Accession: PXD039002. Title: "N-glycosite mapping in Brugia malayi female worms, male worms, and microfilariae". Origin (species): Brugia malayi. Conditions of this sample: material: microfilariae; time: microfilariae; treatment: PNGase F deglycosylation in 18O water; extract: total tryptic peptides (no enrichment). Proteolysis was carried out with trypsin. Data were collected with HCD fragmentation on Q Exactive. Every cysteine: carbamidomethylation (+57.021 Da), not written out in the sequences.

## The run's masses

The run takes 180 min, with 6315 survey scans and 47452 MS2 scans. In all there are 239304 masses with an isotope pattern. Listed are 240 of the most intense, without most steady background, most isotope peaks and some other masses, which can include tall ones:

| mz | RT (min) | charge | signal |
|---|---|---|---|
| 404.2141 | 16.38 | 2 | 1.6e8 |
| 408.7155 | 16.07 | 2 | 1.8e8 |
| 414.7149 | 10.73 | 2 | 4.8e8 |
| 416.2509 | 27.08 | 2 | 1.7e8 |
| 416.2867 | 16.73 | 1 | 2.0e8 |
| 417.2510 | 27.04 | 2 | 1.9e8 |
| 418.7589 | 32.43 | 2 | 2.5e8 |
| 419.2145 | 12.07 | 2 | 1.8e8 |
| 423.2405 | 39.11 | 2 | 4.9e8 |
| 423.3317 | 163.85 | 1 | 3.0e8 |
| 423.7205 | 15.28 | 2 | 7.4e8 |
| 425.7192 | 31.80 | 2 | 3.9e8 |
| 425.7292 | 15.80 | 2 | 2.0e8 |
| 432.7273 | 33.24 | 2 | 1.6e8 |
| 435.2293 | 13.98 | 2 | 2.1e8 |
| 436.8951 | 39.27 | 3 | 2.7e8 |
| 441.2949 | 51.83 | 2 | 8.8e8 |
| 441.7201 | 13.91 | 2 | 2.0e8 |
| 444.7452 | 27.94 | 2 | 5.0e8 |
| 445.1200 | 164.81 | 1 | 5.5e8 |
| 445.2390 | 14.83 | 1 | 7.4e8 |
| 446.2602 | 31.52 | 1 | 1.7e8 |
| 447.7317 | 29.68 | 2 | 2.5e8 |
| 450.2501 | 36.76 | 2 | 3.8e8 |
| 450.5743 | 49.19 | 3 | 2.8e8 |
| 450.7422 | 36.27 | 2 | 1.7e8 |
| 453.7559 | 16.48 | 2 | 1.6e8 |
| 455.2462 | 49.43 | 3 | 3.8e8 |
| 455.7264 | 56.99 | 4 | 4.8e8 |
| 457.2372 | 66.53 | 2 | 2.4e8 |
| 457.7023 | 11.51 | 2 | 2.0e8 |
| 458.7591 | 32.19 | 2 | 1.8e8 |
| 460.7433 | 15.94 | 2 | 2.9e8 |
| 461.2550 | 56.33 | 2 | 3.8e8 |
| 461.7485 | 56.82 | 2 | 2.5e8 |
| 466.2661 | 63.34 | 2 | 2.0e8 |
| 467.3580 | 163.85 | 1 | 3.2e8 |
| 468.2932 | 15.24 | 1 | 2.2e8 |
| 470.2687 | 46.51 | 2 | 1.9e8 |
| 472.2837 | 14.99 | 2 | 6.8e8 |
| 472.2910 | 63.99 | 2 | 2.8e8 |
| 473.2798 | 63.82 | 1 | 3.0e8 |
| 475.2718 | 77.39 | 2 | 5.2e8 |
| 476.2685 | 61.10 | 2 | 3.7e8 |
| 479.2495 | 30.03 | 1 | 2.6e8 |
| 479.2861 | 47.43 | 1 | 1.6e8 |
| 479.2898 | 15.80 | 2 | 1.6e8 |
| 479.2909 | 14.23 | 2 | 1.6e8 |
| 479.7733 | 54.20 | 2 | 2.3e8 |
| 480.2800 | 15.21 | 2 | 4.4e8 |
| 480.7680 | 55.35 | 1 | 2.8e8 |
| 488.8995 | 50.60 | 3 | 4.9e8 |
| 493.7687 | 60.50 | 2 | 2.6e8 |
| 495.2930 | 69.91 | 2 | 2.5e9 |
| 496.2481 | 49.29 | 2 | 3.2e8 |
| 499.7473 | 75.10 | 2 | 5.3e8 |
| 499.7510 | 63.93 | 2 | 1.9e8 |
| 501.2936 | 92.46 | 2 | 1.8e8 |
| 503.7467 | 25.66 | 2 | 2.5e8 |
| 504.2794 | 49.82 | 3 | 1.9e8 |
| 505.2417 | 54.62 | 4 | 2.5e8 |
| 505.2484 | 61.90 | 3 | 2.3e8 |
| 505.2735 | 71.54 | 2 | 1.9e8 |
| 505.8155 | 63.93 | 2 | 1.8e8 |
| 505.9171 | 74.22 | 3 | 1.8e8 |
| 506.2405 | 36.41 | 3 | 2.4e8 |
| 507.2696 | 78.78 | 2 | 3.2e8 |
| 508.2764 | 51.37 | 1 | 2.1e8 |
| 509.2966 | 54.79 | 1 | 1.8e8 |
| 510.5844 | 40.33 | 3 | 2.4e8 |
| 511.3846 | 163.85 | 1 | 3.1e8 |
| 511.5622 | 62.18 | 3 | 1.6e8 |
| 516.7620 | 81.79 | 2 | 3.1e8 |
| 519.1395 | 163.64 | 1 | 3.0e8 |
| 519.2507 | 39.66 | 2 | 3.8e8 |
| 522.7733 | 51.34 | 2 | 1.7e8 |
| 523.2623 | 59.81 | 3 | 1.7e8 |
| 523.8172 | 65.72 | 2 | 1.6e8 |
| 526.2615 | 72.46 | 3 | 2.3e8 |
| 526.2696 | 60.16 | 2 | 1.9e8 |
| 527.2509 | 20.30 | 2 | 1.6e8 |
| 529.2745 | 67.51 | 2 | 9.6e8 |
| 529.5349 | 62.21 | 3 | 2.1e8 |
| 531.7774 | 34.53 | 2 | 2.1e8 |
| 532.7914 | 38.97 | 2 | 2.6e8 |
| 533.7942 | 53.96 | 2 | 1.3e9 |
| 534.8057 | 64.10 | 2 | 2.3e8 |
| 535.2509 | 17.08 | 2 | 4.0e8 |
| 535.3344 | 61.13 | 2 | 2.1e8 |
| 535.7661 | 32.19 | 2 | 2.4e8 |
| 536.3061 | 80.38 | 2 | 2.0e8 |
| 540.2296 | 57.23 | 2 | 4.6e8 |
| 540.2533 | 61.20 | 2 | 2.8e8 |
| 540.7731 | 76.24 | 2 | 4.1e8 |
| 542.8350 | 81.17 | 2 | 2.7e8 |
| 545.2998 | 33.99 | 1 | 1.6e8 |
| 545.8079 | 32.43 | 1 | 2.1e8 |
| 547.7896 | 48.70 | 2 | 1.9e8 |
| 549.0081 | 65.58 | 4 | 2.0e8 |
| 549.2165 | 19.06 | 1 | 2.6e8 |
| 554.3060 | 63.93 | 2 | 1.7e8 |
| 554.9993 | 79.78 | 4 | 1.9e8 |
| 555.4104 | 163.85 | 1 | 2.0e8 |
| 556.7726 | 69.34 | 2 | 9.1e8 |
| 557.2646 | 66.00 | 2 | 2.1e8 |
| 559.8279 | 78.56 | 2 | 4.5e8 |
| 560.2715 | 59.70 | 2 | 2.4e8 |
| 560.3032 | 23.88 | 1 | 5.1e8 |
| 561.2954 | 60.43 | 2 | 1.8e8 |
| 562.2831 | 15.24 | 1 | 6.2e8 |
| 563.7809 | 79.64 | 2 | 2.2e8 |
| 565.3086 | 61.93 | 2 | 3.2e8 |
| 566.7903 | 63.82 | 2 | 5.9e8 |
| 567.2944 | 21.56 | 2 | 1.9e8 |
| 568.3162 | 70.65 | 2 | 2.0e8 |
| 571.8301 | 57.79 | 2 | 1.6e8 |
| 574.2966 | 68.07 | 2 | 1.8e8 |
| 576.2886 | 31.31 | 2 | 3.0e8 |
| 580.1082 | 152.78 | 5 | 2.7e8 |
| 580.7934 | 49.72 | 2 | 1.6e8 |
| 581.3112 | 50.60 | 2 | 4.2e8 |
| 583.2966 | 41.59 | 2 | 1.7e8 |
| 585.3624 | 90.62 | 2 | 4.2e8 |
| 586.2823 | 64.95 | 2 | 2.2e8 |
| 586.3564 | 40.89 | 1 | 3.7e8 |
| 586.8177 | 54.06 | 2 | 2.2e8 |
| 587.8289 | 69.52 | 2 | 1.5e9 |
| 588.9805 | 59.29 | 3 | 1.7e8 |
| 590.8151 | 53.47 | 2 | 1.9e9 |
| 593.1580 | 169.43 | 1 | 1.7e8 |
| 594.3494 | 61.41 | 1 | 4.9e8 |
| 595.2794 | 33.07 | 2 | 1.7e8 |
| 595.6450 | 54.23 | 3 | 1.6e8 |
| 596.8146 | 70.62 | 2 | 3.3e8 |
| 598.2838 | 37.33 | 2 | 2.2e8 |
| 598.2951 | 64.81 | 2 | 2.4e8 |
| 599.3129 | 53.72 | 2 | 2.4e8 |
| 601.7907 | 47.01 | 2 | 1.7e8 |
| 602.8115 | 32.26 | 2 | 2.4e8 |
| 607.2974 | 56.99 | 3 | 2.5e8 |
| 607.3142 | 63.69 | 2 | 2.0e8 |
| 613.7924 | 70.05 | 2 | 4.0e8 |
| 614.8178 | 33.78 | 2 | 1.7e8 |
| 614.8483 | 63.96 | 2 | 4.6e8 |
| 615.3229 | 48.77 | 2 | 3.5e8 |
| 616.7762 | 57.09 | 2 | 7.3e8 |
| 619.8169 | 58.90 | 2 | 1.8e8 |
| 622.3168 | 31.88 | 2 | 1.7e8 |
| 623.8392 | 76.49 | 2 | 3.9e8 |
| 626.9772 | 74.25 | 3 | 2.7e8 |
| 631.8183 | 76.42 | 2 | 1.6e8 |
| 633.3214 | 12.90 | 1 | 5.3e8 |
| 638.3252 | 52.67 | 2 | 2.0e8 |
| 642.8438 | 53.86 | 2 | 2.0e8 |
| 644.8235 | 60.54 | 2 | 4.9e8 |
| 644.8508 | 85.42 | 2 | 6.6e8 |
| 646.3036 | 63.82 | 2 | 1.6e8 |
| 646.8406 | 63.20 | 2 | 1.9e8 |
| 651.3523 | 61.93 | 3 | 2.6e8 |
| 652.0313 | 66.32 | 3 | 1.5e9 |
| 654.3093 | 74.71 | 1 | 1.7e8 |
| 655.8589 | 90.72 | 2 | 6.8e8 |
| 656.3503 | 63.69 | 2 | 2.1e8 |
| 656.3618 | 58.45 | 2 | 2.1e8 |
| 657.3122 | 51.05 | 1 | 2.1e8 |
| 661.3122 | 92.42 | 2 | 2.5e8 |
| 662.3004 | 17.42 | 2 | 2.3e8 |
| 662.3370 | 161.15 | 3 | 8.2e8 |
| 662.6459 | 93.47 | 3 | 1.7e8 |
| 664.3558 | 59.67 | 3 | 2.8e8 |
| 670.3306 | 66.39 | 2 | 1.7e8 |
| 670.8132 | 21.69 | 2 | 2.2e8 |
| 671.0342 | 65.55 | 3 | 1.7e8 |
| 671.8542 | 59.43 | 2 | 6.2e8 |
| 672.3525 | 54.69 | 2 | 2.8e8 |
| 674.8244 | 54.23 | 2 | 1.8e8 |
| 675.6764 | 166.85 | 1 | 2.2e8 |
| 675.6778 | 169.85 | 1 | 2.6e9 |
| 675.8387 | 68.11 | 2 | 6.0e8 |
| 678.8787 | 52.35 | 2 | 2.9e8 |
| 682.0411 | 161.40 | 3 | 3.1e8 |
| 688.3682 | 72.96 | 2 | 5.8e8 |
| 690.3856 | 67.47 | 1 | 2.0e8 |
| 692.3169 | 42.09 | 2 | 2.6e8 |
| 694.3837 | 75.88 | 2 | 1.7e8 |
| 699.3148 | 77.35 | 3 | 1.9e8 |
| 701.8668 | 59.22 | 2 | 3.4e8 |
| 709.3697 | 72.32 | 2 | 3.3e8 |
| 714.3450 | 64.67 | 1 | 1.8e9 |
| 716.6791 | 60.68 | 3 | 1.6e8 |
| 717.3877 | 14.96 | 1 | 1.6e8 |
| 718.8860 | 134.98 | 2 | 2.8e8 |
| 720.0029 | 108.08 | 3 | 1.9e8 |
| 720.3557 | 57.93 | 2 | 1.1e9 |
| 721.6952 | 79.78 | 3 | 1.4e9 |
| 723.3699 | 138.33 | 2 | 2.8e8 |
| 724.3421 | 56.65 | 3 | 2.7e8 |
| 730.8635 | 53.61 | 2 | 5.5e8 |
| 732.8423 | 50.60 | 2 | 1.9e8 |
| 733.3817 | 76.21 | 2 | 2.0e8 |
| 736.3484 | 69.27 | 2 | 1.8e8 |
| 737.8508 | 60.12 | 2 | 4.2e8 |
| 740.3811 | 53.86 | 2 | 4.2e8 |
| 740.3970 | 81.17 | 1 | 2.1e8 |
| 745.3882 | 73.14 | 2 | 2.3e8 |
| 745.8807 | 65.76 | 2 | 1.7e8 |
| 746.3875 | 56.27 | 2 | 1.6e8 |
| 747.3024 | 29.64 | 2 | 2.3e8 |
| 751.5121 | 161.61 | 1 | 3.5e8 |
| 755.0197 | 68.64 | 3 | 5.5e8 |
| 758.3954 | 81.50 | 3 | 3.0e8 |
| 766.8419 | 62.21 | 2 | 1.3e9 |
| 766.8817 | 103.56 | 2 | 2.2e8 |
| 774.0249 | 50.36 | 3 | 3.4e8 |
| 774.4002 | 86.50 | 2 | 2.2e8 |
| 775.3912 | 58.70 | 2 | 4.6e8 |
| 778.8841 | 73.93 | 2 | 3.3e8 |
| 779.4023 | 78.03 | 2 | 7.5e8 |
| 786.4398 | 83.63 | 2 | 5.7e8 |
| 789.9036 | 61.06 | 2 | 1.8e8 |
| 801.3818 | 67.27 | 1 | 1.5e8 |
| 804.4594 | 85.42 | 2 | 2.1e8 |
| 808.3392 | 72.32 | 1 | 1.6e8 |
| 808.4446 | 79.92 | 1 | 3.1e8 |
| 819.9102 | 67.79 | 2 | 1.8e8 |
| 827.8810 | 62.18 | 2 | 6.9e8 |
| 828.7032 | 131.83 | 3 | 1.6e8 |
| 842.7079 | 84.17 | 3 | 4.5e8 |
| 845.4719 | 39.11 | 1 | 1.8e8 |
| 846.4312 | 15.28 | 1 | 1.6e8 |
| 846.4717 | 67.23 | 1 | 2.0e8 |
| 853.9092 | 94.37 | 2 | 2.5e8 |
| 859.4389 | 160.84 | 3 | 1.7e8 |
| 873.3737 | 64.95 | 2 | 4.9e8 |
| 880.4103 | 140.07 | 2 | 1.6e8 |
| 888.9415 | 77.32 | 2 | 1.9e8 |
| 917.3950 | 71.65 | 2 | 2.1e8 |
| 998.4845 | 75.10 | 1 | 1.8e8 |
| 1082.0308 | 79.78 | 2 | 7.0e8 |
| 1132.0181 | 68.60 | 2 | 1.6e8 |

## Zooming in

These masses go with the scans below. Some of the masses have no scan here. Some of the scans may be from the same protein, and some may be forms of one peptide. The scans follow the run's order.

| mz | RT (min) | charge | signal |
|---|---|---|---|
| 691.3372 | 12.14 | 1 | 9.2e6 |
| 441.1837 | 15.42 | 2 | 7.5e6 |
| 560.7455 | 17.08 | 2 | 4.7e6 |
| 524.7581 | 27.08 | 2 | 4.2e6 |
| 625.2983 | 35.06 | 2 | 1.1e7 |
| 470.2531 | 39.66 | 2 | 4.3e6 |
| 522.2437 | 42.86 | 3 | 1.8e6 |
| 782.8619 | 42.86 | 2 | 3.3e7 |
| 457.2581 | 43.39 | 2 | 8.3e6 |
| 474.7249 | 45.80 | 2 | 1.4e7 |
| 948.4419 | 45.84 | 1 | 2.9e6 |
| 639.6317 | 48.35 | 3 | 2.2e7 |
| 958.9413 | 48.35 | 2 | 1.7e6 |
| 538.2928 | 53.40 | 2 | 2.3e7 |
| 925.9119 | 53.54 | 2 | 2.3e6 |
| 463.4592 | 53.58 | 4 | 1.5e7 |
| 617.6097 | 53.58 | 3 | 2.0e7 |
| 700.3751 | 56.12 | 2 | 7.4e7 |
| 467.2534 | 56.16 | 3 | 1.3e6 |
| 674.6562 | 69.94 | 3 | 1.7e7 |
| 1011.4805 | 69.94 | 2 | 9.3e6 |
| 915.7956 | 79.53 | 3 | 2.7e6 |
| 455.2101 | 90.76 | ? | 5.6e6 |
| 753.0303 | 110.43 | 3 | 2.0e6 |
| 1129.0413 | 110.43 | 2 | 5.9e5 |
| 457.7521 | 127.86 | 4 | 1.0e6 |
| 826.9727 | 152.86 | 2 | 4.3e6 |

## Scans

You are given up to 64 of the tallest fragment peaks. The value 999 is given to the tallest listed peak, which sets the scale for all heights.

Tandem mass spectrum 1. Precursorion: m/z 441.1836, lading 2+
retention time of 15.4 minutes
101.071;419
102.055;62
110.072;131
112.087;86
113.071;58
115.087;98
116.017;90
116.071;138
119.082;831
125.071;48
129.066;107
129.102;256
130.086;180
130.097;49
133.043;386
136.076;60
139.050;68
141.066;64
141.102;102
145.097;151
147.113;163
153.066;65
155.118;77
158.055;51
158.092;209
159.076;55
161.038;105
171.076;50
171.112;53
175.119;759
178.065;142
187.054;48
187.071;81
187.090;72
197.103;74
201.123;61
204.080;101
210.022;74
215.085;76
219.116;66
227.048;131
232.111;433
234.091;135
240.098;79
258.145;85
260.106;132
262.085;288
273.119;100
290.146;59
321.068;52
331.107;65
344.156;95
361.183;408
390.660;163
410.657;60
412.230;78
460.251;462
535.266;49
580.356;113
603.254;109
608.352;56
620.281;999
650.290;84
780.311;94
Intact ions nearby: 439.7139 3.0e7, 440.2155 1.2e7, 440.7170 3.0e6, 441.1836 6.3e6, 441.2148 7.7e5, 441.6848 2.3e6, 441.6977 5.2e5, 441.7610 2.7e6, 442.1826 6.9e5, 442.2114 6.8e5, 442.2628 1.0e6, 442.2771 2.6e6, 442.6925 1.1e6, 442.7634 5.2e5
Best candidate: TCCVADR 99%
Source protein: Succinate dehydrogenase [ubiquinone] flavoprotein subunit, mitochondrial (Bm1936, A0A0H5S8R3)
Interpreted peaks: 112.087 imm R-NH3; 133.043 imm C(cam); 158.092 y1-NH3; 175.119 y1; 234.091 a2; 262.085 b2; 273.119 y2-NH3; 290.146 y2; 344.156 y3-NH3; 361.183 y3; 390.660 y6++; 460.251 y4; 603.254 y5-NH3; 620.281 y5; 780.311 y6

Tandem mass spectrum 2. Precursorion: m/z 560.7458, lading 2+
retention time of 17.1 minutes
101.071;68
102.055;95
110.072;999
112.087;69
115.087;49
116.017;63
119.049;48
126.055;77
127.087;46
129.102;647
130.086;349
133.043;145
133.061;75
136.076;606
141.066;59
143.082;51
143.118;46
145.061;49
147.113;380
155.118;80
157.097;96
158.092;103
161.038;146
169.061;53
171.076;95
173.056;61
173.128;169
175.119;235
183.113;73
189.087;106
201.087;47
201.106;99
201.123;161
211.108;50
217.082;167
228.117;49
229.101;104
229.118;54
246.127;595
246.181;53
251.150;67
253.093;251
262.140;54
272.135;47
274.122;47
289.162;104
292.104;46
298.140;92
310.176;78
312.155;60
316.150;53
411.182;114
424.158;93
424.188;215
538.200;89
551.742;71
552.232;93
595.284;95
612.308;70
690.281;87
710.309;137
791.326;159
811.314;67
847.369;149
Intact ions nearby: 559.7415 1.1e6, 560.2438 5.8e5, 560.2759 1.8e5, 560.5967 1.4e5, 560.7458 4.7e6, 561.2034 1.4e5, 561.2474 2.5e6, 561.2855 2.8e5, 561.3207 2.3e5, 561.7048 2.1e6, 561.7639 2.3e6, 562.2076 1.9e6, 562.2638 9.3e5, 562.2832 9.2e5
Best candidate: CIHDGNNYK 98%
Source protein: Major allergen (Bm7385, A0A4E9FMS9)
Interpreted peaks: 110.072 imm H; 129.102 y1-H2O; 130.086 y1-NH3; 133.043 a1; 136.076 imm Y; 145.061 internal DG-CO; 147.113 y1; 173.056 internal DG; 246.127 a2; 251.150 internal IH; 253.093 internal HD; 274.122 b2; 310.176 y2; 411.182 b3; 424.158 internal HDGN; 424.188 y7++; 551.742 parent-H2O++; 552.232 parent-NH3++; 595.284 y5; 710.309 y6; 811.314 b7; 847.369 y7

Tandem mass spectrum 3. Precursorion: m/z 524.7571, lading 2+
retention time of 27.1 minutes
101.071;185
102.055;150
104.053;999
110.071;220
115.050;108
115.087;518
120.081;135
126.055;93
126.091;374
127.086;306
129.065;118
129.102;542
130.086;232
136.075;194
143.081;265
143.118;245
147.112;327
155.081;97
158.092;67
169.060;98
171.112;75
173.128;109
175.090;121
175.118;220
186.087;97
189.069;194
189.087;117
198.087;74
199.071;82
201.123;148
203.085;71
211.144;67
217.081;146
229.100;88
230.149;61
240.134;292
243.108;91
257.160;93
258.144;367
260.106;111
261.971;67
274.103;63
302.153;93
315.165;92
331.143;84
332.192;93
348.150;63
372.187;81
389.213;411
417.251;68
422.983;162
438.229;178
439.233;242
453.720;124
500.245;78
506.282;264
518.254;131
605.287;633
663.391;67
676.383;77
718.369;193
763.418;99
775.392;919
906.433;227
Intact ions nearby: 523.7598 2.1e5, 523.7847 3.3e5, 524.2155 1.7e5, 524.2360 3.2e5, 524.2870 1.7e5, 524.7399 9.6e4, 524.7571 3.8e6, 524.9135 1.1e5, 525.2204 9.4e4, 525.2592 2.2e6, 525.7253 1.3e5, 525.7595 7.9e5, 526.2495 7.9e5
Best candidate: AAMGLSEGGQK 99%
Source protein: Succinate dehydrogenase [ubiquinone] flavoprotein subunit, mitochondrial (Bm1936, A0A0H5S8R3)
Interpreted peaks: 101.071 imm Q; 102.055 imm E; 104.053 imm M; 115.050 internal GG; 115.087 a2; 129.102 y1-H2O; 130.086 y1-NH3; 143.081 b2; 143.118 internal GL-CO; 147.112 y1; 158.092 internal GQ-CO; 171.112 internal GL; 173.128 internal LS-CO; 175.090 internal AM-CO; 186.087 internal GQ; 189.069 internal MG; 189.087 internal SE-CO; 199.071 internal SE-H2O; 201.123 internal LS; 203.085 internal AM; 217.081 internal SE; 243.108 internal GGQ; 257.160 y2-H2O; 258.144 y2-NH3; 260.106 internal AMG; 274.103 internal SEG; 302.153 internal MGL; 315.165 y3-NH3; 331.143 b4; 332.192 y3; 372.187 y4-NH3; 389.213 y4; 453.720 y9++; 500.245 y5-H2O; 518.254 y5; 605.287 y6; 718.369 y7; 775.392 y8; 906.433 y9

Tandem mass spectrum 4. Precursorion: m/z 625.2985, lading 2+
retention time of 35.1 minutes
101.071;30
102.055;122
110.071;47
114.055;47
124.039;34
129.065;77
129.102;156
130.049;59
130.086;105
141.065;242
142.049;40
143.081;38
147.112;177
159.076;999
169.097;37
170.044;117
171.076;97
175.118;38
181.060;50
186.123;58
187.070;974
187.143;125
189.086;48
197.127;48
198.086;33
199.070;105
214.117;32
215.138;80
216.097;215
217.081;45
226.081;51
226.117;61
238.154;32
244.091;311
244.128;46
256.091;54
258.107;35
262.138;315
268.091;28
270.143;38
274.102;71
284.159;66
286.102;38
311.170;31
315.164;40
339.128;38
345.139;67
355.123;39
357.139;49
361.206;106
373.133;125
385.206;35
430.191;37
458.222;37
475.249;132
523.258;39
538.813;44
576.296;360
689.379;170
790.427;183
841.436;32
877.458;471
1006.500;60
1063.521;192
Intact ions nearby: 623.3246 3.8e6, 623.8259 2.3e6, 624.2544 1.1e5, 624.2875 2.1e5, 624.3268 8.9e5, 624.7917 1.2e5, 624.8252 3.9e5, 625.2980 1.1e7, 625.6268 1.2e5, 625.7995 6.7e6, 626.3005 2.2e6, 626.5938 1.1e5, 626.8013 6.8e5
Best candidate: DAGESTITNVDK 99%
Source protein: Succinate dehydrogenase [ubiquinone] flavoprotein subunit, mitochondrial (Bm1936, A0A0H5S8R3)
Interpreted peaks: 101.071 internal AG-CO; 102.055 imm E; 129.065 internal AG; 129.102 y1-H2O; 130.086 y1-NH3; 147.112 y1; 159.076 a2; 171.076 internal ST-H2O; 186.123 internal NV-CO; 187.070 b2; 187.143 internal TI-CO; 189.086 internal ST; 197.127 internal TI-H2O; 199.070 internal ES-H2O; 214.117 internal NV; 215.138 internal TI; 216.097 a3; 217.081 internal ES; 226.081 b3-H2O; 244.091 b3; 244.128 y2-H2O; 256.091 internal GES-H2O; 258.107 internal AGE; 262.138 y2; 274.102 internal GES; 315.164 internal TNV; 345.139 a4; 355.123 b4-H2O; 361.206 y3; 373.133 b4; 430.191 internal TNVD; 458.222 y4-NH3; 475.249 y4; 523.258 y10-H2O++; 576.296 y5; 689.379 y6; 790.427 y7; 877.458 y8; 1006.500 y9; 1063.521 y10

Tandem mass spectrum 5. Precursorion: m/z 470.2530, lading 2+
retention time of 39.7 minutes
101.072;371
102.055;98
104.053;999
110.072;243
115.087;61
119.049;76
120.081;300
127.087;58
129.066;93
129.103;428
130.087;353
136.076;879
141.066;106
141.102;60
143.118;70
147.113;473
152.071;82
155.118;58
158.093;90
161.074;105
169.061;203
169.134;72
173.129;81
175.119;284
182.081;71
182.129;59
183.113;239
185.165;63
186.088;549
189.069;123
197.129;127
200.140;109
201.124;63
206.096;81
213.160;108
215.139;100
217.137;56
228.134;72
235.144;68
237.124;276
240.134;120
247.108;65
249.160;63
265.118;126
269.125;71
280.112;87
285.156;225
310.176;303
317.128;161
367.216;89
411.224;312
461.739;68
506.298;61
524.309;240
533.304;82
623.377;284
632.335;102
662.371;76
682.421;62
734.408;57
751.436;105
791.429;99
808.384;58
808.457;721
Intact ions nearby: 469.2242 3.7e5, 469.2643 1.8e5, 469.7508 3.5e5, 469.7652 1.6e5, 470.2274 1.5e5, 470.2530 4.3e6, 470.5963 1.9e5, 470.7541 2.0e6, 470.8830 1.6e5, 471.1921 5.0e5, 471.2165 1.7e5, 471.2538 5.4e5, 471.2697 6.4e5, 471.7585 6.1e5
Best candidate: MGQVLTYK 99%
Source protein: Succinate dehydrogenase [ubiquinone] flavoprotein subunit, mitochondrial (Bm1936, A0A0H5S8R3)
Interpreted peaks: 101.072 imm Q; 104.053 imm M; 129.103 y1-H2O; 130.087 y1-NH3; 136.076 imm Y; 147.113 y1; 158.093 internal GQ-CO; 161.074 a2; 185.165 internal VL-CO; 186.088 internal GQ; 189.069 b2; 197.129 internal LT-H2O; 200.140 internal QV-CO; 213.160 internal VL; 215.139 internal LT; 228.134 internal QV; 237.124 internal TY-CO; 247.108 internal TY-H2O; 265.118 internal TY; 285.156 internal GQV; 310.176 y2; 317.128 b3; 367.216 y6-H2O++; 411.224 y3; 461.739 parent-NH3++; 506.298 y4-H2O; 524.309 y4; 623.377 y5; 734.408 y6-NH3; 751.436 y6; 791.429 y7-NH3; 808.457 y7

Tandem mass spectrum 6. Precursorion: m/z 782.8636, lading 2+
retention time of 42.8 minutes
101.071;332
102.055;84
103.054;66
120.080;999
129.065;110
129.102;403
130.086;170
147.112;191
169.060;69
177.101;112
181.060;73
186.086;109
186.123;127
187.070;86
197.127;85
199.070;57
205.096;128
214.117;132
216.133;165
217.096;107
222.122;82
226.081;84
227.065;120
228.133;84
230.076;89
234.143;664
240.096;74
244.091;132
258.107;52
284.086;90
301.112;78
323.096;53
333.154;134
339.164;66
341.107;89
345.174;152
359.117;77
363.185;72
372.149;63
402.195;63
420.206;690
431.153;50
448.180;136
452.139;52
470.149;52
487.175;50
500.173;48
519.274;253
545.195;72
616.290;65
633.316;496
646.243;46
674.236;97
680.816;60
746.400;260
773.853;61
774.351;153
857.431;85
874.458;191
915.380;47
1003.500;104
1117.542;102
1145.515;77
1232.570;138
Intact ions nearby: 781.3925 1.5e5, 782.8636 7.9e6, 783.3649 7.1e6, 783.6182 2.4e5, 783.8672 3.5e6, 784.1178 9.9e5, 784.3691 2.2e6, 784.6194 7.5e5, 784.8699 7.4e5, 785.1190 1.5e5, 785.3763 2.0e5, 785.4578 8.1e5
Best candidate: FGQDNEQINVGESK 99%
Source protein: Major allergen (Bm7385, A0A4E9FMS9)
Interpreted peaks: 101.071 imm Q; 102.055 imm E; 120.080 imm F; 129.102 y1-H2O; 130.086 y1-NH3; 147.112 y1; 169.060 internal GE-H2O; 177.101 a2; 186.086 internal GQ; 186.123 internal NV-CO; 187.070 internal GE; 205.096 b2; 214.117 internal NV; 216.133 y2-H2O; 228.133 internal IN; 230.076 internal DN; 234.143 y2; 240.096 internal EQ-H2O; 244.091 internal QD; 258.107 internal EQ; 301.112 internal GQD; 333.154 b3; 341.107 internal DNE-H2O; 345.174 y3-H2O; 359.117 internal DNE; 363.185 y3; 372.149 internal NEQ; 402.195 y4-H2O; 420.206 y4; 431.153 b4-NH3; 448.180 b4; 487.175 internal QDNE; 519.274 y5; 545.195 b5-NH3; 616.290 y6-NH3; 633.316 y6; 674.236 b6-NH3; 680.816 y12++; 746.400 y7; 773.853 parent-H2O++; 774.351 parent-NH3++; 857.431 y8-NH3; 874.458 y8; 915.380 b8-NH3; 1003.500 y9; 1117.542 y10; 1145.515 b10; 1232.570 y11

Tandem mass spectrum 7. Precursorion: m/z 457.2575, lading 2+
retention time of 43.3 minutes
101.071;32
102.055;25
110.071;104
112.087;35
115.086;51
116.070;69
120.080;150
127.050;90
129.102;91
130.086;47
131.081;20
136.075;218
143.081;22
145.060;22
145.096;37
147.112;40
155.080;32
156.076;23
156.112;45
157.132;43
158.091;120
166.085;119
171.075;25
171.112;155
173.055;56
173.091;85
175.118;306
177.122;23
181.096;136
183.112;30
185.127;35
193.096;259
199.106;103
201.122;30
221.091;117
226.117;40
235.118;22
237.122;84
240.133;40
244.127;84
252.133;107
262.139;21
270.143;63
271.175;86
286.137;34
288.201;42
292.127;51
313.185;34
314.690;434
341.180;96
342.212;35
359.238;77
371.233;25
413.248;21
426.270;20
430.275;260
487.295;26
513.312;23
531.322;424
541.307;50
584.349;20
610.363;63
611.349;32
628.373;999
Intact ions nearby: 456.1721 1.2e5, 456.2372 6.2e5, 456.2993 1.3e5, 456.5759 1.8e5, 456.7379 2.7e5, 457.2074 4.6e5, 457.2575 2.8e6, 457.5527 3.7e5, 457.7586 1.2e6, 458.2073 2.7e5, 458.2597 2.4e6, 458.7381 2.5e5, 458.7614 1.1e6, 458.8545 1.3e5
Best candidate: GDIPTAALR 99%
Source protein: Succinate dehydrogenase [ubiquinone] flavoprotein subunit, mitochondrial (Bm1936, A0A0H5S8R3)
Interpreted peaks: 112.087 imm R-NH3; 115.086 internal AA-CO; 143.081 internal AA; 145.060 a2; 145.096 internal TA-CO; 155.080 internal TA-H2O; 157.132 internal AL-CO; 158.091 y1-NH3; 171.112 internal PT-CO; 173.055 b2; 173.091 internal TA; 175.118 y1; 181.096 internal PT-H2O; 185.127 internal AL; 199.106 internal PT; 226.117 internal TAA-H2O; 244.127 internal TAA; 252.133 internal PTA-H2O; 270.143 internal PTA; 271.175 y2-NH3; 286.137 b3; 288.201 y2; 314.690 y6++; 341.180 internal PTAA; 342.212 y3-NH3; 359.238 y3; 371.233 y7++; 413.248 y4-NH3; 430.275 y4; 513.312 y5-H2O; 531.322 y5; 610.363 y6-H2O; 611.349 y6-NH3; 628.373 y6

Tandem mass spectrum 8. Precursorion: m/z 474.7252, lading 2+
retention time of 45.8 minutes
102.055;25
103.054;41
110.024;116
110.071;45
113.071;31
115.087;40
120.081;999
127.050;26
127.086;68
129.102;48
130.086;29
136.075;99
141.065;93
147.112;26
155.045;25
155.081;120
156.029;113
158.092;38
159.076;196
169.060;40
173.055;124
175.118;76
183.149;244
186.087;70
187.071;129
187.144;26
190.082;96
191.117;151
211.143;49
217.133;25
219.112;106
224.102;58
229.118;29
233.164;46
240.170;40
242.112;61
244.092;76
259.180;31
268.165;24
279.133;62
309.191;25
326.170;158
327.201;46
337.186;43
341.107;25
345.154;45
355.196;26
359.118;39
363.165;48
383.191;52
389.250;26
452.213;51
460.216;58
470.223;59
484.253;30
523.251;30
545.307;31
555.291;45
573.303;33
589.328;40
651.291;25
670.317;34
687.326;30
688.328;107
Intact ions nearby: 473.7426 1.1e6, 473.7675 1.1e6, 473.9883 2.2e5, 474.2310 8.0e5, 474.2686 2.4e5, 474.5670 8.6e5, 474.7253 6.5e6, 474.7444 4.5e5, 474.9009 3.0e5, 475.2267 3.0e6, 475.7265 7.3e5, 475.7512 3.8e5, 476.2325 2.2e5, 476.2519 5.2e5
Best candidate: FASGPIDANG 99%
Source protein: Major allergen (Bm7385, A0A4E9FMS9)
Interpreted peaks: 120.081 imm F; 127.086 internal GP-CO; 141.065 internal AS-H2O; 155.081 internal GP; 158.092 internal AN-CO; 159.076 internal AS; 173.055 y2-NH3; 183.149 internal PI-CO; 186.087 internal AN; 187.071 internal DA; 190.082 y2; 191.117 a2; 211.143 internal PI; 219.112 b2; 224.102 internal SGP-H2O; 229.118 internal ID; 242.112 internal SGP; 244.092 y3-NH3; 268.165 internal GPI; 326.170 internal PID; 345.154 b4-H2O; 355.196 internal SGPI; 359.118 y4-NH3; 363.165 b4; 383.191 internal GPID; 460.216 b5; 545.307 a6; 555.291 b6-H2O; 573.303 b6; 670.317 b7-H2O; 688.328 b7

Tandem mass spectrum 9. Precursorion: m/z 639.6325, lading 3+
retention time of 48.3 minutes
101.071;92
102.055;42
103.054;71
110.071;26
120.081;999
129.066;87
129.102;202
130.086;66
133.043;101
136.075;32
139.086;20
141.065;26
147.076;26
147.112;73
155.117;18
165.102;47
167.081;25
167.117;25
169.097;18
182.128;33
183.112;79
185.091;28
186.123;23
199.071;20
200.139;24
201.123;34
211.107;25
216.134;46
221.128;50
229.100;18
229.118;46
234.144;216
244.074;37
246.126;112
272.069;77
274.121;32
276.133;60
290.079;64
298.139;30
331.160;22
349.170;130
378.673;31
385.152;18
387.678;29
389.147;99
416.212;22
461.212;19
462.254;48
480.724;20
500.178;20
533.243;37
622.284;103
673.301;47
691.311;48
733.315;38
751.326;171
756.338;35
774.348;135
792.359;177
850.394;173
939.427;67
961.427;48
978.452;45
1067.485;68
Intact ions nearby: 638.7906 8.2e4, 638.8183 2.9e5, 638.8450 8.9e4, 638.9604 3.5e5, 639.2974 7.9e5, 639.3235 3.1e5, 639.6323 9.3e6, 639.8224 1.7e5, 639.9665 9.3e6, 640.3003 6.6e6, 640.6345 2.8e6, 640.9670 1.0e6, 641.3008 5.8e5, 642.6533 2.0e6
Best candidate: KGTEN[Deamidated]GTTFQVECIDSK with an M+2 precursor 90%
Source protein: Major allergen (Bm7385, A0A4E9FMS9)
Interpreted peaks: 101.071 imm Q; 102.055 imm E; 120.081 imm F; 129.102 y1-H2O; 130.086 y1-NH3; 133.043 imm C(cam); 147.112 y1; 169.097 b2-NH3; 186.123 b2; 201.123 internal VE-CO; 211.107 internal VE-H2O; 216.134 y2-H2O; 229.118 internal VE; 234.144 y2; 246.126 internal CI-CO; 272.069 internal EC-H2O; 274.121 internal CI; 276.133 internal FQ; 290.079 internal EC; 331.160 y3-H2O; 349.170 y3; 389.147 internal VEC; 416.212 b4; 462.254 y4; 480.724 y8-H2O++; 533.243 b10++; 622.284 y5; 733.315 y6-H2O; 751.326 y6; 850.394 y7; 961.427 y8-NH3; 978.452 y8

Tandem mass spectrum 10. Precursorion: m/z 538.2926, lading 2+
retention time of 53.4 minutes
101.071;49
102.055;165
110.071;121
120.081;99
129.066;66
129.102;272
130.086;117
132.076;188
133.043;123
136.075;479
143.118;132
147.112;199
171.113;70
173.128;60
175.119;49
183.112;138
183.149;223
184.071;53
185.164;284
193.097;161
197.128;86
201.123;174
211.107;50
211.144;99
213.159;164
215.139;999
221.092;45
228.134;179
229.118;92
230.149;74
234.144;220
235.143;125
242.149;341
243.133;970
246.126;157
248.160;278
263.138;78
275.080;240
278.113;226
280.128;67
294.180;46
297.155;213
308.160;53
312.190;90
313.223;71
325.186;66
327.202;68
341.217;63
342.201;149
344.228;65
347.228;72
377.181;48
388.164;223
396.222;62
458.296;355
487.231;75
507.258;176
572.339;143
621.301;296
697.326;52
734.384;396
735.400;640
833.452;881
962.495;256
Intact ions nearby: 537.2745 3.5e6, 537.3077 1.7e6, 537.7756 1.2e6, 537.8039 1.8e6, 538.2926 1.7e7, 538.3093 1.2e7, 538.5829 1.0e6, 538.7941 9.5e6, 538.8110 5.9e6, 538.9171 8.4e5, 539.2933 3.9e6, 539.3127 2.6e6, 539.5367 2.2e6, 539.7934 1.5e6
Best candidate: IEVLNCISK 99%
Source protein: Major allergen (Bm7385, A0A4E9FMS9)
Interpreted peaks: 102.055 imm E; 129.102 y1-H2O; 130.086 y1-NH3; 133.043 imm C(cam); 147.112 y1; 215.139 a2; 234.144 y2; 243.133 b2; 327.202 internal VLN; 342.201 b3; 347.228 y3; 388.164 internal LNC; 487.231 internal VLNC; 507.258 y4; 621.301 y5; 734.384 y6; 833.452 y7; 962.495 y8

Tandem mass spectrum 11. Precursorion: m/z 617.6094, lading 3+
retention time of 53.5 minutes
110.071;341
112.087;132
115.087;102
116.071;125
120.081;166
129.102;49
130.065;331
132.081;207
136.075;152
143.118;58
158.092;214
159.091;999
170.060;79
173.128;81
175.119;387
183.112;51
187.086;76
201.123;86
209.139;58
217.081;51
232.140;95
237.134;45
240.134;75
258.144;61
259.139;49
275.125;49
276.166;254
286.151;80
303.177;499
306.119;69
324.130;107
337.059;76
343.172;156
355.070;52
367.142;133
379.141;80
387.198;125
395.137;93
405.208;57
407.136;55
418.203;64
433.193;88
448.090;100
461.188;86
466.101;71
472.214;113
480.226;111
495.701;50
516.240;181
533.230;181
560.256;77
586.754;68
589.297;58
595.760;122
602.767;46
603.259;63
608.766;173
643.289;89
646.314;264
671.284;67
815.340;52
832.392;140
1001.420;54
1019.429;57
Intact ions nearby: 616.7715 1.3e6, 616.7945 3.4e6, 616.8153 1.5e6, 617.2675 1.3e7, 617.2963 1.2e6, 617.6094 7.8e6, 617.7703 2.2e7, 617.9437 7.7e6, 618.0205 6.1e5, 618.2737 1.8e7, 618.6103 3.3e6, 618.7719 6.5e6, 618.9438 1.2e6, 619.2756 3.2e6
Best candidate: GEHHVADSWWIDDQR 99%
Source protein: Major allergen (Bm7385, A0A4E9FMS9)
Interpreted peaks: 110.071 imm H; 112.087 imm R-NH3; 158.092 y1-NH3; 159.091 imm W; 175.119 y1; 209.139 internal HV-CO; 237.134 internal HV; 275.125 internal HH; 286.151 y2-NH3; 303.177 y2; 306.119 b3-H2O; 324.130 b3; 418.203 y3; 433.193 a4; 461.188 b4; 533.230 y4; 560.256 b5; 603.259 b10++; 646.314 y5; 815.340 b8-H2O; 832.392 y6; 1001.420 b9-H2O; 1019.429 b9

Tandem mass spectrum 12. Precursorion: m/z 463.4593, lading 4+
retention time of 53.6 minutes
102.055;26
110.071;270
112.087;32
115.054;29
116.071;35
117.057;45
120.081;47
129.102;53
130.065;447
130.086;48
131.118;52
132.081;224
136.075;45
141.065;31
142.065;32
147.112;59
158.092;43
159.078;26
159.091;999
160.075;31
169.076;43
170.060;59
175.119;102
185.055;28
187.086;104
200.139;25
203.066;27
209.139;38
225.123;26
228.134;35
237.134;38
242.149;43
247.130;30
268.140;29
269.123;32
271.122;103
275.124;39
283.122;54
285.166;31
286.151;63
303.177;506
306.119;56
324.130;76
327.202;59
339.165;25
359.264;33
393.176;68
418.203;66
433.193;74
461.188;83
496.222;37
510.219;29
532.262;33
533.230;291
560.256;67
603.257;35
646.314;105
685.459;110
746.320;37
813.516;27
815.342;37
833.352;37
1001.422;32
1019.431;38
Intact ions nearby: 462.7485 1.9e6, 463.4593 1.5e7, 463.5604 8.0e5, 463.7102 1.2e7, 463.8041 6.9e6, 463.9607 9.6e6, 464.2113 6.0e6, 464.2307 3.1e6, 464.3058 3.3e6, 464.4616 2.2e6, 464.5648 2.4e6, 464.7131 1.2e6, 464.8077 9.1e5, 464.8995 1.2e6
The same neutral mass as scan 11, in a different charge state and at about the same time. Shared peaks include scan 11's b5, b9, b10++, y1, y2, y3, y4 and y5.
Best candidate: GEHHVADSWWIDDQR 99%
Source protein: Major allergen (Bm7385, A0A4E9FMS9)
Interpreted peaks: 102.055 imm E; 110.071 imm H; 112.087 imm R-NH3; 158.092 y1-NH3; 159.078 a2; 159.091 imm W; 175.119 y1; 185.055 internal DS-H2O; 203.066 internal DS; 209.139 internal HV-CO; 237.134 internal HV; 247.130 internal HH-CO; 275.124 internal HH; 285.166 y2-H2O; 286.151 y2-NH3; 303.177 y2; 306.119 b3-H2O; 324.130 b3; 418.203 y3; 433.193 a4; 461.188 b4; 510.219 b9++; 532.262 a5; 533.230 y4; 560.256 b5; 603.257 b10++; 646.314 y5; 746.320 b7; 815.342 b8-H2O; 833.352 b8; 1001.422 b9-H2O; 1019.431 b9

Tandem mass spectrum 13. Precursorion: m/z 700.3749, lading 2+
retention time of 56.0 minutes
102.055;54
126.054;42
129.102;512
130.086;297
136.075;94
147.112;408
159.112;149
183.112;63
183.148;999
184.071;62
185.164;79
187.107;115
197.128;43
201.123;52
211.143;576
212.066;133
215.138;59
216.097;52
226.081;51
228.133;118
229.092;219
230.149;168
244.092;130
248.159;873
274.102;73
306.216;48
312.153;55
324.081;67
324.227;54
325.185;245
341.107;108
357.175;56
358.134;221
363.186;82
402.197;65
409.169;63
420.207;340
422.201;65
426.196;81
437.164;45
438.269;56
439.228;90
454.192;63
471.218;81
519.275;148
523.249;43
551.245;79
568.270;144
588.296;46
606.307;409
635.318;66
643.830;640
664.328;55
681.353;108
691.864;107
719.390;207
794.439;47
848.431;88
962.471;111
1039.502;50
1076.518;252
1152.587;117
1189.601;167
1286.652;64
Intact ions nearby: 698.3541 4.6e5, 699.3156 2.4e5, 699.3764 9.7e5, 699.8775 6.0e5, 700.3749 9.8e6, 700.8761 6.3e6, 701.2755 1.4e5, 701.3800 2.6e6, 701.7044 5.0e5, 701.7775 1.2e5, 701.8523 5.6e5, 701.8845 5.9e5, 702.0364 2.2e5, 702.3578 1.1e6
Best candidate: IPLNNEISVGDTK 99%
Source protein: Major allergen (Bm7385, A0A4E9FMS9)
Interpreted peaks: 102.055 imm E; 129.102 y1-H2O; 130.086 y1-NH3; 147.112 y1; 159.112 internal SV-CO; 183.112 internal IS-H2O; 183.148 a2; 187.107 internal SV; 201.123 internal IS; 211.143 b2; 216.097 internal NE-CO; 226.081 internal NE-H2O; 228.133 internal LN; 229.092 internal NN; 230.149 y2-H2O; 244.092 internal NE; 248.159 y2; 274.102 internal GDT; 306.216 b3-H2O; 324.227 b3; 325.185 internal PLN; 357.175 internal NEI; 358.134 internal NNE; 363.186 y3; 402.197 y4-H2O; 420.207 y4; 438.269 b4; 439.228 internal PLNN; 471.218 internal LNNE; 519.275 y5; 568.270 internal PLNNE; 588.296 y6-H2O; 606.307 y6; 635.318 y12-NH3++; 643.830 y12++; 664.328 b6-NH3; 681.353 b6; 691.864 parent-NH3++; 719.390 y7; 794.439 b7; 848.431 y8; 962.471 y9; 1076.518 y10; 1152.587 b11; 1189.601 y11; 1286.652 y12

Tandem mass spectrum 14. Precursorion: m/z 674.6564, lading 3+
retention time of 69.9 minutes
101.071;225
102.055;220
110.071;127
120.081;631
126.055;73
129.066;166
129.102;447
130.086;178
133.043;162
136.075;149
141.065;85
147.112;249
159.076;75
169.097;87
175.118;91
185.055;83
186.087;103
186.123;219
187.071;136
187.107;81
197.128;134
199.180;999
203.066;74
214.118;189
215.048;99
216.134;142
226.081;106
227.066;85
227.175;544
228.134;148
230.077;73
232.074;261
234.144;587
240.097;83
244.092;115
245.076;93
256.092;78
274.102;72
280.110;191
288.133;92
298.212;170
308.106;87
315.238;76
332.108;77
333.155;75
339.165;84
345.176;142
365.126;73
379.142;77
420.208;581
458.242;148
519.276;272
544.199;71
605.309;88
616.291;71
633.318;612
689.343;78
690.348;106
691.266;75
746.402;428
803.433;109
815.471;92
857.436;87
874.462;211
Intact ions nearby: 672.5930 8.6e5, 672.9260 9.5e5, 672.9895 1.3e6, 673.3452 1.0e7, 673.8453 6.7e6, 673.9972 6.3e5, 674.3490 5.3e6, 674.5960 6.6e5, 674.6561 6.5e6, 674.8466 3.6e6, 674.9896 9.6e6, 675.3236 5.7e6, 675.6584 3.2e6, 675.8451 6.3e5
Relative to scan 6, this peptide measures about 457.23 Da heavier. Recurring here: scan 6's y1, y2, y4, y5, y6, y7 and y8.
Best candidate: LIACFGQDNEQINVGESK 99%
Source protein: Major allergen (Bm7385, A0A4E9FMS9)
Interpreted peaks: 101.071 imm Q; 102.055 imm E; 120.081 imm F; 129.102 y1-H2O; 130.086 y1-NH3; 133.043 imm C(cam); 147.112 y1; 159.076 internal GE-CO; 186.087 internal GQ; 186.123 internal NV-CO; 187.071 internal GE; 199.180 a2; 214.118 internal NV; 216.134 y2-H2O; 227.175 b2; 228.134 internal IN; 230.077 internal DN; 232.074 internal AC; 234.144 y2; 244.092 internal QD; 256.092 internal GES-H2O; 274.102 internal GES; 280.110 internal CF-CO; 298.212 b3; 308.106 internal CF; 333.155 internal FGQ; 345.176 y3-H2O; 365.126 internal CFG; 379.142 internal ACF; 420.208 y4; 458.242 b4; 519.276 y5; 605.309 b5; 616.291 y6-NH3; 633.318 y6; 746.402 y7; 857.436 y8-NH3; 874.462 y8

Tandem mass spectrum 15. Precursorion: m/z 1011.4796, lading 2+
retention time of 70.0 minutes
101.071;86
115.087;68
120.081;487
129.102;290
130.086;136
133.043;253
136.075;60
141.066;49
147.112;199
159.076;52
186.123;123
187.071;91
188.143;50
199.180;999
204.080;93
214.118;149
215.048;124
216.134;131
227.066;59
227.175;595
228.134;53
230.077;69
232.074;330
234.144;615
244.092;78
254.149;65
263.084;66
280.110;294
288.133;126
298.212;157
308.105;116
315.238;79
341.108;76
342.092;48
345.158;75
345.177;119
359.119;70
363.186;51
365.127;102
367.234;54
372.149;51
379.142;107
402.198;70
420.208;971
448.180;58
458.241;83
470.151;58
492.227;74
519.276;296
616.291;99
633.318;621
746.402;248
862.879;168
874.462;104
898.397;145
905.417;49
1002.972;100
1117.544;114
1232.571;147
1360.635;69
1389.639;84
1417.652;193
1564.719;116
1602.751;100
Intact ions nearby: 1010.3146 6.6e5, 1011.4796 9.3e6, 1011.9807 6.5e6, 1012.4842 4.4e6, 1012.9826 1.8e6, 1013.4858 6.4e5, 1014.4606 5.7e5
Same neutral mass as scan 14, in a different charge state and at about the same time. Recurring here: scan 14's b4, y1, y2, y4, y5, y6, y7 and y8.
Best candidate: LIACFGQDNEQINVGESK 99%
Source protein: Major allergen (Bm7385, A0A4E9FMS9)
Interpreted peaks: 101.071 imm Q; 120.081 imm F; 129.102 y1-H2O; 130.086 y1-NH3; 133.043 imm C(cam); 147.112 y1; 159.076 internal GE-CO; 186.123 internal NV-CO; 187.071 internal GE; 199.180 a2; 204.080 internal AC-CO; 214.118 internal NV; 216.134 y2-H2O; 227.175 b2; 228.134 internal IN; 230.077 internal DN; 232.074 internal AC; 234.144 y2; 244.092 internal QD; 280.110 internal CF-CO; 298.212 b3; 308.105 internal CF; 341.108 internal DNE-H2O; 345.158 internal IAC; 345.177 y3-H2O; 359.119 internal DNE; 363.186 y3; 365.127 internal CFG; 372.149 internal NEQ; 379.142 internal ACF; 402.198 y4-H2O; 420.208 y4; 448.180 internal FGQD; 458.241 b4; 492.227 internal IACF; 519.276 y5; 616.291 y6-NH3; 633.318 y6; 746.402 y7; 862.879 y15++; 874.462 y8; 898.397 y16++; 905.417 b8; 1002.972 parent-NH3++; 1117.544 y10; 1232.571 y11; 1360.635 y12; 1389.639 b12; 1417.652 y13; 1564.719 y14; 1602.751 b14

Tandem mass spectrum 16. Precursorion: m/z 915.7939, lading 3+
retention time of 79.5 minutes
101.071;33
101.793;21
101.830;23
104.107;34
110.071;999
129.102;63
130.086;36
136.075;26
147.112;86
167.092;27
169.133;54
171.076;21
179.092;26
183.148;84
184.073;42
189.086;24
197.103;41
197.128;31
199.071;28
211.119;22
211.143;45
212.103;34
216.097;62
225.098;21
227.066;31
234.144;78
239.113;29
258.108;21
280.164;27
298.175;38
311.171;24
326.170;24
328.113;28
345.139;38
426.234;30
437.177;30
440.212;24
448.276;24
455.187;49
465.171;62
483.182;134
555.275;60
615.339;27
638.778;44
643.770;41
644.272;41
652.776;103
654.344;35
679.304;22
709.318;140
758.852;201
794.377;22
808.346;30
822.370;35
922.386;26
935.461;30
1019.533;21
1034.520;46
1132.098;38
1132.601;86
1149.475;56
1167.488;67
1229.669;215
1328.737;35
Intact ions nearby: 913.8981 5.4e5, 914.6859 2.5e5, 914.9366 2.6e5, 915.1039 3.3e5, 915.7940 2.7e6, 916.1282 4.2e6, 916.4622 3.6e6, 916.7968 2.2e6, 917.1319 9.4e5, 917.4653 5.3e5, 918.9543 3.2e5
Best candidate: [Acetyl]-SDTHPVENSASHLVPLSQEVQTISK 99%
Source protein: BMA-DYLT-1 (Bma-dylt-1, A0A1U7F4D5)
Interpreted peaks: 101.071 imm Q; 110.071 imm H; 129.102 y1-H2O; 130.086 y1-NH3; 147.112 y1; 169.133 internal PV-CO; 183.148 internal PL-CO; 197.103 internal SH-CO; 197.128 internal PV; 211.119 internal TH-CO; 211.143 internal PL; 216.097 internal SQ; 225.098 internal SH; 227.066 b2-H2O; 234.144 y2; 239.113 internal TH; 258.108 internal QE; 280.164 internal PLS-H2O; 298.175 internal PLS; 326.170 internal PVE; 328.113 b3-H2O; 345.139 internal SQE; 426.234 internal PLSQ; 440.212 internal PVEN; 448.276 y4; 455.187 a4; 465.171 b4-H2O; 483.182 b4; 555.275 internal PLSQE; 615.339 y11++; 643.770 b12-H2O++; 644.272 b12-H2O++ isotope; 652.776 b12++; 654.344 internal PLSQEV; 679.304 b6; 709.318 b13++; 758.852 b14++; 808.346 b7; 922.386 b8; 1019.533 y9; 1132.098 y21++; 1132.601 y21++ isotope; 1149.475 b11-H2O; 1167.488 b11; 1229.669 y11; 1328.737 y12

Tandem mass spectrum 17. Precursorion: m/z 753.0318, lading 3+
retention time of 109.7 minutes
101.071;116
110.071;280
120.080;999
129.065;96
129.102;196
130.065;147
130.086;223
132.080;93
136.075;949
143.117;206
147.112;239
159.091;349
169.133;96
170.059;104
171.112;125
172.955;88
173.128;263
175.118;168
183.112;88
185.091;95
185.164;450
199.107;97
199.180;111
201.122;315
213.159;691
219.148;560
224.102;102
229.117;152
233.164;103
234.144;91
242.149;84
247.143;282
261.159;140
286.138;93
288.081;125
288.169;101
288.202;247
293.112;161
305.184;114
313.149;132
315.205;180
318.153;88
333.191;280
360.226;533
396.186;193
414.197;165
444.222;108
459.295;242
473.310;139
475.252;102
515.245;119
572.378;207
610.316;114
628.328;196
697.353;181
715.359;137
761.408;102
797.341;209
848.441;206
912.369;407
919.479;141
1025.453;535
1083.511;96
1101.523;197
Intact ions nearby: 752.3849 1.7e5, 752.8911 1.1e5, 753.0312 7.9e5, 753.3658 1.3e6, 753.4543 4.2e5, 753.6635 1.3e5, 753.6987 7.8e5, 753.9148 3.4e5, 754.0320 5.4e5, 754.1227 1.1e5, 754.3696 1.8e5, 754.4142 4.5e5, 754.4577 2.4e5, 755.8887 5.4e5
Best candidate: TPSGATISIN[Deamidated]SSIIDGDYEWK with an M+2 precursor 85%
Source protein: Major allergen (Bm7385, A0A4E9FMS9)
Interpreted peaks: 129.102 y1-H2O; 130.086 y1-NH3; 136.075 imm Y; 147.112 y1; 159.091 imm W; 171.112 a2; 199.107 b2; 286.138 b3; 288.081 internal DGD; 313.149 y4++; 333.191 y2; 396.186 b5-H2O; 414.197 b5; 444.222 y3-H2O; 515.245 b6; 610.316 b7-H2O; 628.328 b7; 697.353 b8-H2O; 715.359 b8; 797.341 y6; 912.369 y7; 1025.453 y8

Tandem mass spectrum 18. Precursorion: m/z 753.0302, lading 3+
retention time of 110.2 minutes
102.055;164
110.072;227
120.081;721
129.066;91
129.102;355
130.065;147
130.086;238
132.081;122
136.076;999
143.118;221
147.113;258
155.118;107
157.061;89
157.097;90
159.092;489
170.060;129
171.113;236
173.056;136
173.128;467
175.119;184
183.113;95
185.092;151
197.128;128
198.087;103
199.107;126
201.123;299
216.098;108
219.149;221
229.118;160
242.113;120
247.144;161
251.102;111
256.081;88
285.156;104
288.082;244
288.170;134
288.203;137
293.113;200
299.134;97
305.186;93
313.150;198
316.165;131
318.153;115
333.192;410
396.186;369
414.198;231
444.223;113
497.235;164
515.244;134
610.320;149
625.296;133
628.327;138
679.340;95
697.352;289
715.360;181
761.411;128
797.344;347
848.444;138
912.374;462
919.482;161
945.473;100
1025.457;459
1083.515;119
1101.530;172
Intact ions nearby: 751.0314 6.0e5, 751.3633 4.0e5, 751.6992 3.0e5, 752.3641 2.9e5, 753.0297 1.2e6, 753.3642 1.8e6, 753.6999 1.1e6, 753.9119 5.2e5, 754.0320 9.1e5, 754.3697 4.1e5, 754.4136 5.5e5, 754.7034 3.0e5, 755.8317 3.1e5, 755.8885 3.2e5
Best candidate: TPSGATISIN[Deamidated]SSIIDGDYEWK with an M+2 precursor 90%
Source protein: Major allergen (Bm7385, A0A4E9FMS9)
Interpreted peaks: 102.055 imm E; 129.066 internal GA; 129.102 y1-H2O; 130.086 y1-NH3; 136.076 imm Y; 147.113 y1; 157.097 internal PS-CO; 159.092 imm W; 171.113 a2; 173.056 internal DG; 173.128 internal IS-CO; 183.113 internal IS-H2O; 185.092 internal PS; 198.087 internal SGA-H2O; 199.107 b2; 201.123 internal IS; 216.098 internal SGA; 229.118 internal IN[Deamidated]; 242.113 internal PSG; 288.082 internal DGD; 293.113 internal YE; 313.150 y4++; 316.165 y2-NH3; 333.192 y2; 396.186 b5-H2O; 414.198 b5; 444.223 y3-H2O; 497.235 b6-H2O; 515.244 b6; 610.320 b7-H2O; 625.296 y4; 628.327 b7; 697.352 b8-H2O; 715.360 b8; 797.344 y6; 912.374 y7; 1025.457 y8

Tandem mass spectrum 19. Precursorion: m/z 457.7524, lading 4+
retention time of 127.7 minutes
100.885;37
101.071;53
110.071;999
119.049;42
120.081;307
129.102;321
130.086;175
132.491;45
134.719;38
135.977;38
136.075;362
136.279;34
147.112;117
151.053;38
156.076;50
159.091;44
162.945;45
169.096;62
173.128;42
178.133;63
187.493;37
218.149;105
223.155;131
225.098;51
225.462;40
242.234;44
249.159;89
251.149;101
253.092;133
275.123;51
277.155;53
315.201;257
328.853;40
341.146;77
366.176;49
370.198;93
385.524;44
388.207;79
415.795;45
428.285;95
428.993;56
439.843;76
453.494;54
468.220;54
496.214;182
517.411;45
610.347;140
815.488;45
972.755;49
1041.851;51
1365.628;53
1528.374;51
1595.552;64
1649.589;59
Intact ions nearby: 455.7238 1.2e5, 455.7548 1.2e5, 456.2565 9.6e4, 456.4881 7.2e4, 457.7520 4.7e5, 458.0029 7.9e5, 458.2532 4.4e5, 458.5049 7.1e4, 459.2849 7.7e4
Best candidate: DKDHIYLQLHHLPAK 98%
Source protein: Succinate dehydrogenase [ubiquinone] flavoprotein subunit, mitochondrial (Bm1936, A0A0H5S8R3)
Interpreted peaks: 101.071 imm Q; 110.071 imm H; 129.102 y1-H2O; 130.086 y1-NH3; 136.075 imm Y; 147.112 y1; 169.096 internal PA; 218.149 y2; 223.155 internal HI-CO; 225.098 internal DH-CO; 249.159 internal IY-CO; 251.149 internal HI; 253.092 internal DH; 275.123 internal HH; 277.155 internal IY; 315.201 y3; 341.146 b3-H2O; 366.176 internal DHI; 388.207 internal LHH; 428.285 y4; 428.993 y14++++; 453.494 parent-NH3++++; 468.220 a4; 496.214 b4; 610.347 y10++; 815.488 y7

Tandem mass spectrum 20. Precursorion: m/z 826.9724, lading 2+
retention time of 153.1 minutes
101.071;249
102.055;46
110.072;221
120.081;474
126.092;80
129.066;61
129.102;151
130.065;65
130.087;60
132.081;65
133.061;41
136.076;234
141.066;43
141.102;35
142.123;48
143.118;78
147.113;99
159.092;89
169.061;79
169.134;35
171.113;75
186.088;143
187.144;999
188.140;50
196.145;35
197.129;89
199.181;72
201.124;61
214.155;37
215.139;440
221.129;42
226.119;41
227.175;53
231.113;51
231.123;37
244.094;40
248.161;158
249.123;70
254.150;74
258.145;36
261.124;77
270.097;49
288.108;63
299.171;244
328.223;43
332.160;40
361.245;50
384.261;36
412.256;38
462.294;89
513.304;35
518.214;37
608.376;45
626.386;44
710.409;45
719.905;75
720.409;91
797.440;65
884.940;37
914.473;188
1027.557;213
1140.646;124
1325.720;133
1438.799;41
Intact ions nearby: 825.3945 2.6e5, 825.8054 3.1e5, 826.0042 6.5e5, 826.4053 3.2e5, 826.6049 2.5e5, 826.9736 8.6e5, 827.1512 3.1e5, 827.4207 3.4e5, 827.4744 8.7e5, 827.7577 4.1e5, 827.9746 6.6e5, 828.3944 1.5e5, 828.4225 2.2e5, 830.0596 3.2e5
Best candidate: no peptide assigned

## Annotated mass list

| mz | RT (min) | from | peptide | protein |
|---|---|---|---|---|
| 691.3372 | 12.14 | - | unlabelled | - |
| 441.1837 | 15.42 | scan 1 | TCCVADR | Succinate dehydrogenase [ubiquinone] flavoprotein subunit, mitochondrial (A0A0H5S8R3) |
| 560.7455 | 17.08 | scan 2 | CIHDGNNYK | Major allergen (A0A4E9FMS9) |
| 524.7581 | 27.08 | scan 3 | AAMGLSEGGQK | Succinate dehydrogenase [ubiquinone] flavoprotein subunit, mitochondrial (A0A0H5S8R3) |
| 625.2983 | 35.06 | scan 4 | DAGESTITNVDK | Succinate dehydrogenase [ubiquinone] flavoprotein subunit, mitochondrial (A0A0H5S8R3) |
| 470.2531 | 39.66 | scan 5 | MGQVLTYK | Succinate dehydrogenase [ubiquinone] flavoprotein subunit, mitochondrial (A0A0H5S8R3) |
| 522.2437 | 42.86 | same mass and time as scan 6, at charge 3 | FGQDNEQINVGESK | Major allergen (A0A4E9FMS9) |
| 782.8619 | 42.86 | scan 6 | FGQDNEQINVGESK | Major allergen (A0A4E9FMS9) |
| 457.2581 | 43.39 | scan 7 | GDIPTAALR | Succinate dehydrogenase [ubiquinone] flavoprotein subunit, mitochondrial (A0A0H5S8R3) |
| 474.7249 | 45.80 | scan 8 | FASGPIDANG | Major allergen (A0A4E9FMS9) |
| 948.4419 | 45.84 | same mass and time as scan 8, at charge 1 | FASGPIDANG | Major allergen (A0A4E9FMS9) |
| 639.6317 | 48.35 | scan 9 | KGTEN[Deamidated]GTTFQVECIDSK with an M+2 precursor | Major allergen (A0A4E9FMS9) |
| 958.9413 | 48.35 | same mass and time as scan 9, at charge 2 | KGTEN[Deamidated]GTTFQVECIDSK with an M+2 precursor | Major allergen (A0A4E9FMS9) |
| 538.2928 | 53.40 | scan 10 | IEVLNCISK | Major allergen (A0A4E9FMS9) |
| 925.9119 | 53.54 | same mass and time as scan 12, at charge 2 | GEHHVADSWWIDDQR | Major allergen (A0A4E9FMS9) |
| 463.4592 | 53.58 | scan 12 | GEHHVADSWWIDDQR | Major allergen (A0A4E9FMS9) |
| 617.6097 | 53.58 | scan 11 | GEHHVADSWWIDDQR | Major allergen (A0A4E9FMS9) |
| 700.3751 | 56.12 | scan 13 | IPLNNEISVGDTK | Major allergen (A0A4E9FMS9) |
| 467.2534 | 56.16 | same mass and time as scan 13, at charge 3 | IPLNNEISVGDTK | Major allergen (A0A4E9FMS9) |
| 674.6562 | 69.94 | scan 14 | LIACFGQDNEQINVGESK | Major allergen (A0A4E9FMS9) |
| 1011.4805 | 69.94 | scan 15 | LIACFGQDNEQINVGESK | Major allergen (A0A4E9FMS9) |
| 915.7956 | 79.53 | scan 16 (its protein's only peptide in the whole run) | [Acetyl]-SDTHPVENSASHLVPLSQEVQTISK | Bma-dylt-1 (rests on one peptide) |
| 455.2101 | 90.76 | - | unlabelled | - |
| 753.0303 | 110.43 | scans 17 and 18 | TPSGATISIN[Deamidated]SSIIDGDYEWK with an M+2 precursor | Major allergen (A0A4E9FMS9) |
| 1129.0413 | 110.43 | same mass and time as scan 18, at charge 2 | TPSGATISIN[Deamidated]SSIIDGDYEWK with an M+2 precursor | Major allergen (A0A4E9FMS9) |
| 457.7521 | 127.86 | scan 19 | DKDHIYLQLHHLPAK | Succinate dehydrogenase [ubiquinone] flavoprotein subunit, mitochondrial (A0A0H5S8R3) |
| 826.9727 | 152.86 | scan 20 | unlabelled | - |

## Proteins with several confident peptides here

- Scans 1, 3, 4, 5, 7 and 19: 6 peptides of Succinate dehydrogenase [ubiquinone] flavoprotein subunit, mitochondrial (Bm1936, A0A0H5S8R3). These scans cover residues 77-87, 190-196, 361-375, 419-426, 490-501 and 507-515 of its 667 residues.
- Scans 2, 6, 8, 9, 10, 11, 12, 13, 14, 15, 17 and 18: 9 peptides of Major allergen (Bm7385, A0A4E9FMS9). These scans cover residues 18-26, 59-79, 126-143, 167-198, 209-217, 222-234 and 247-256 of its 257 residues.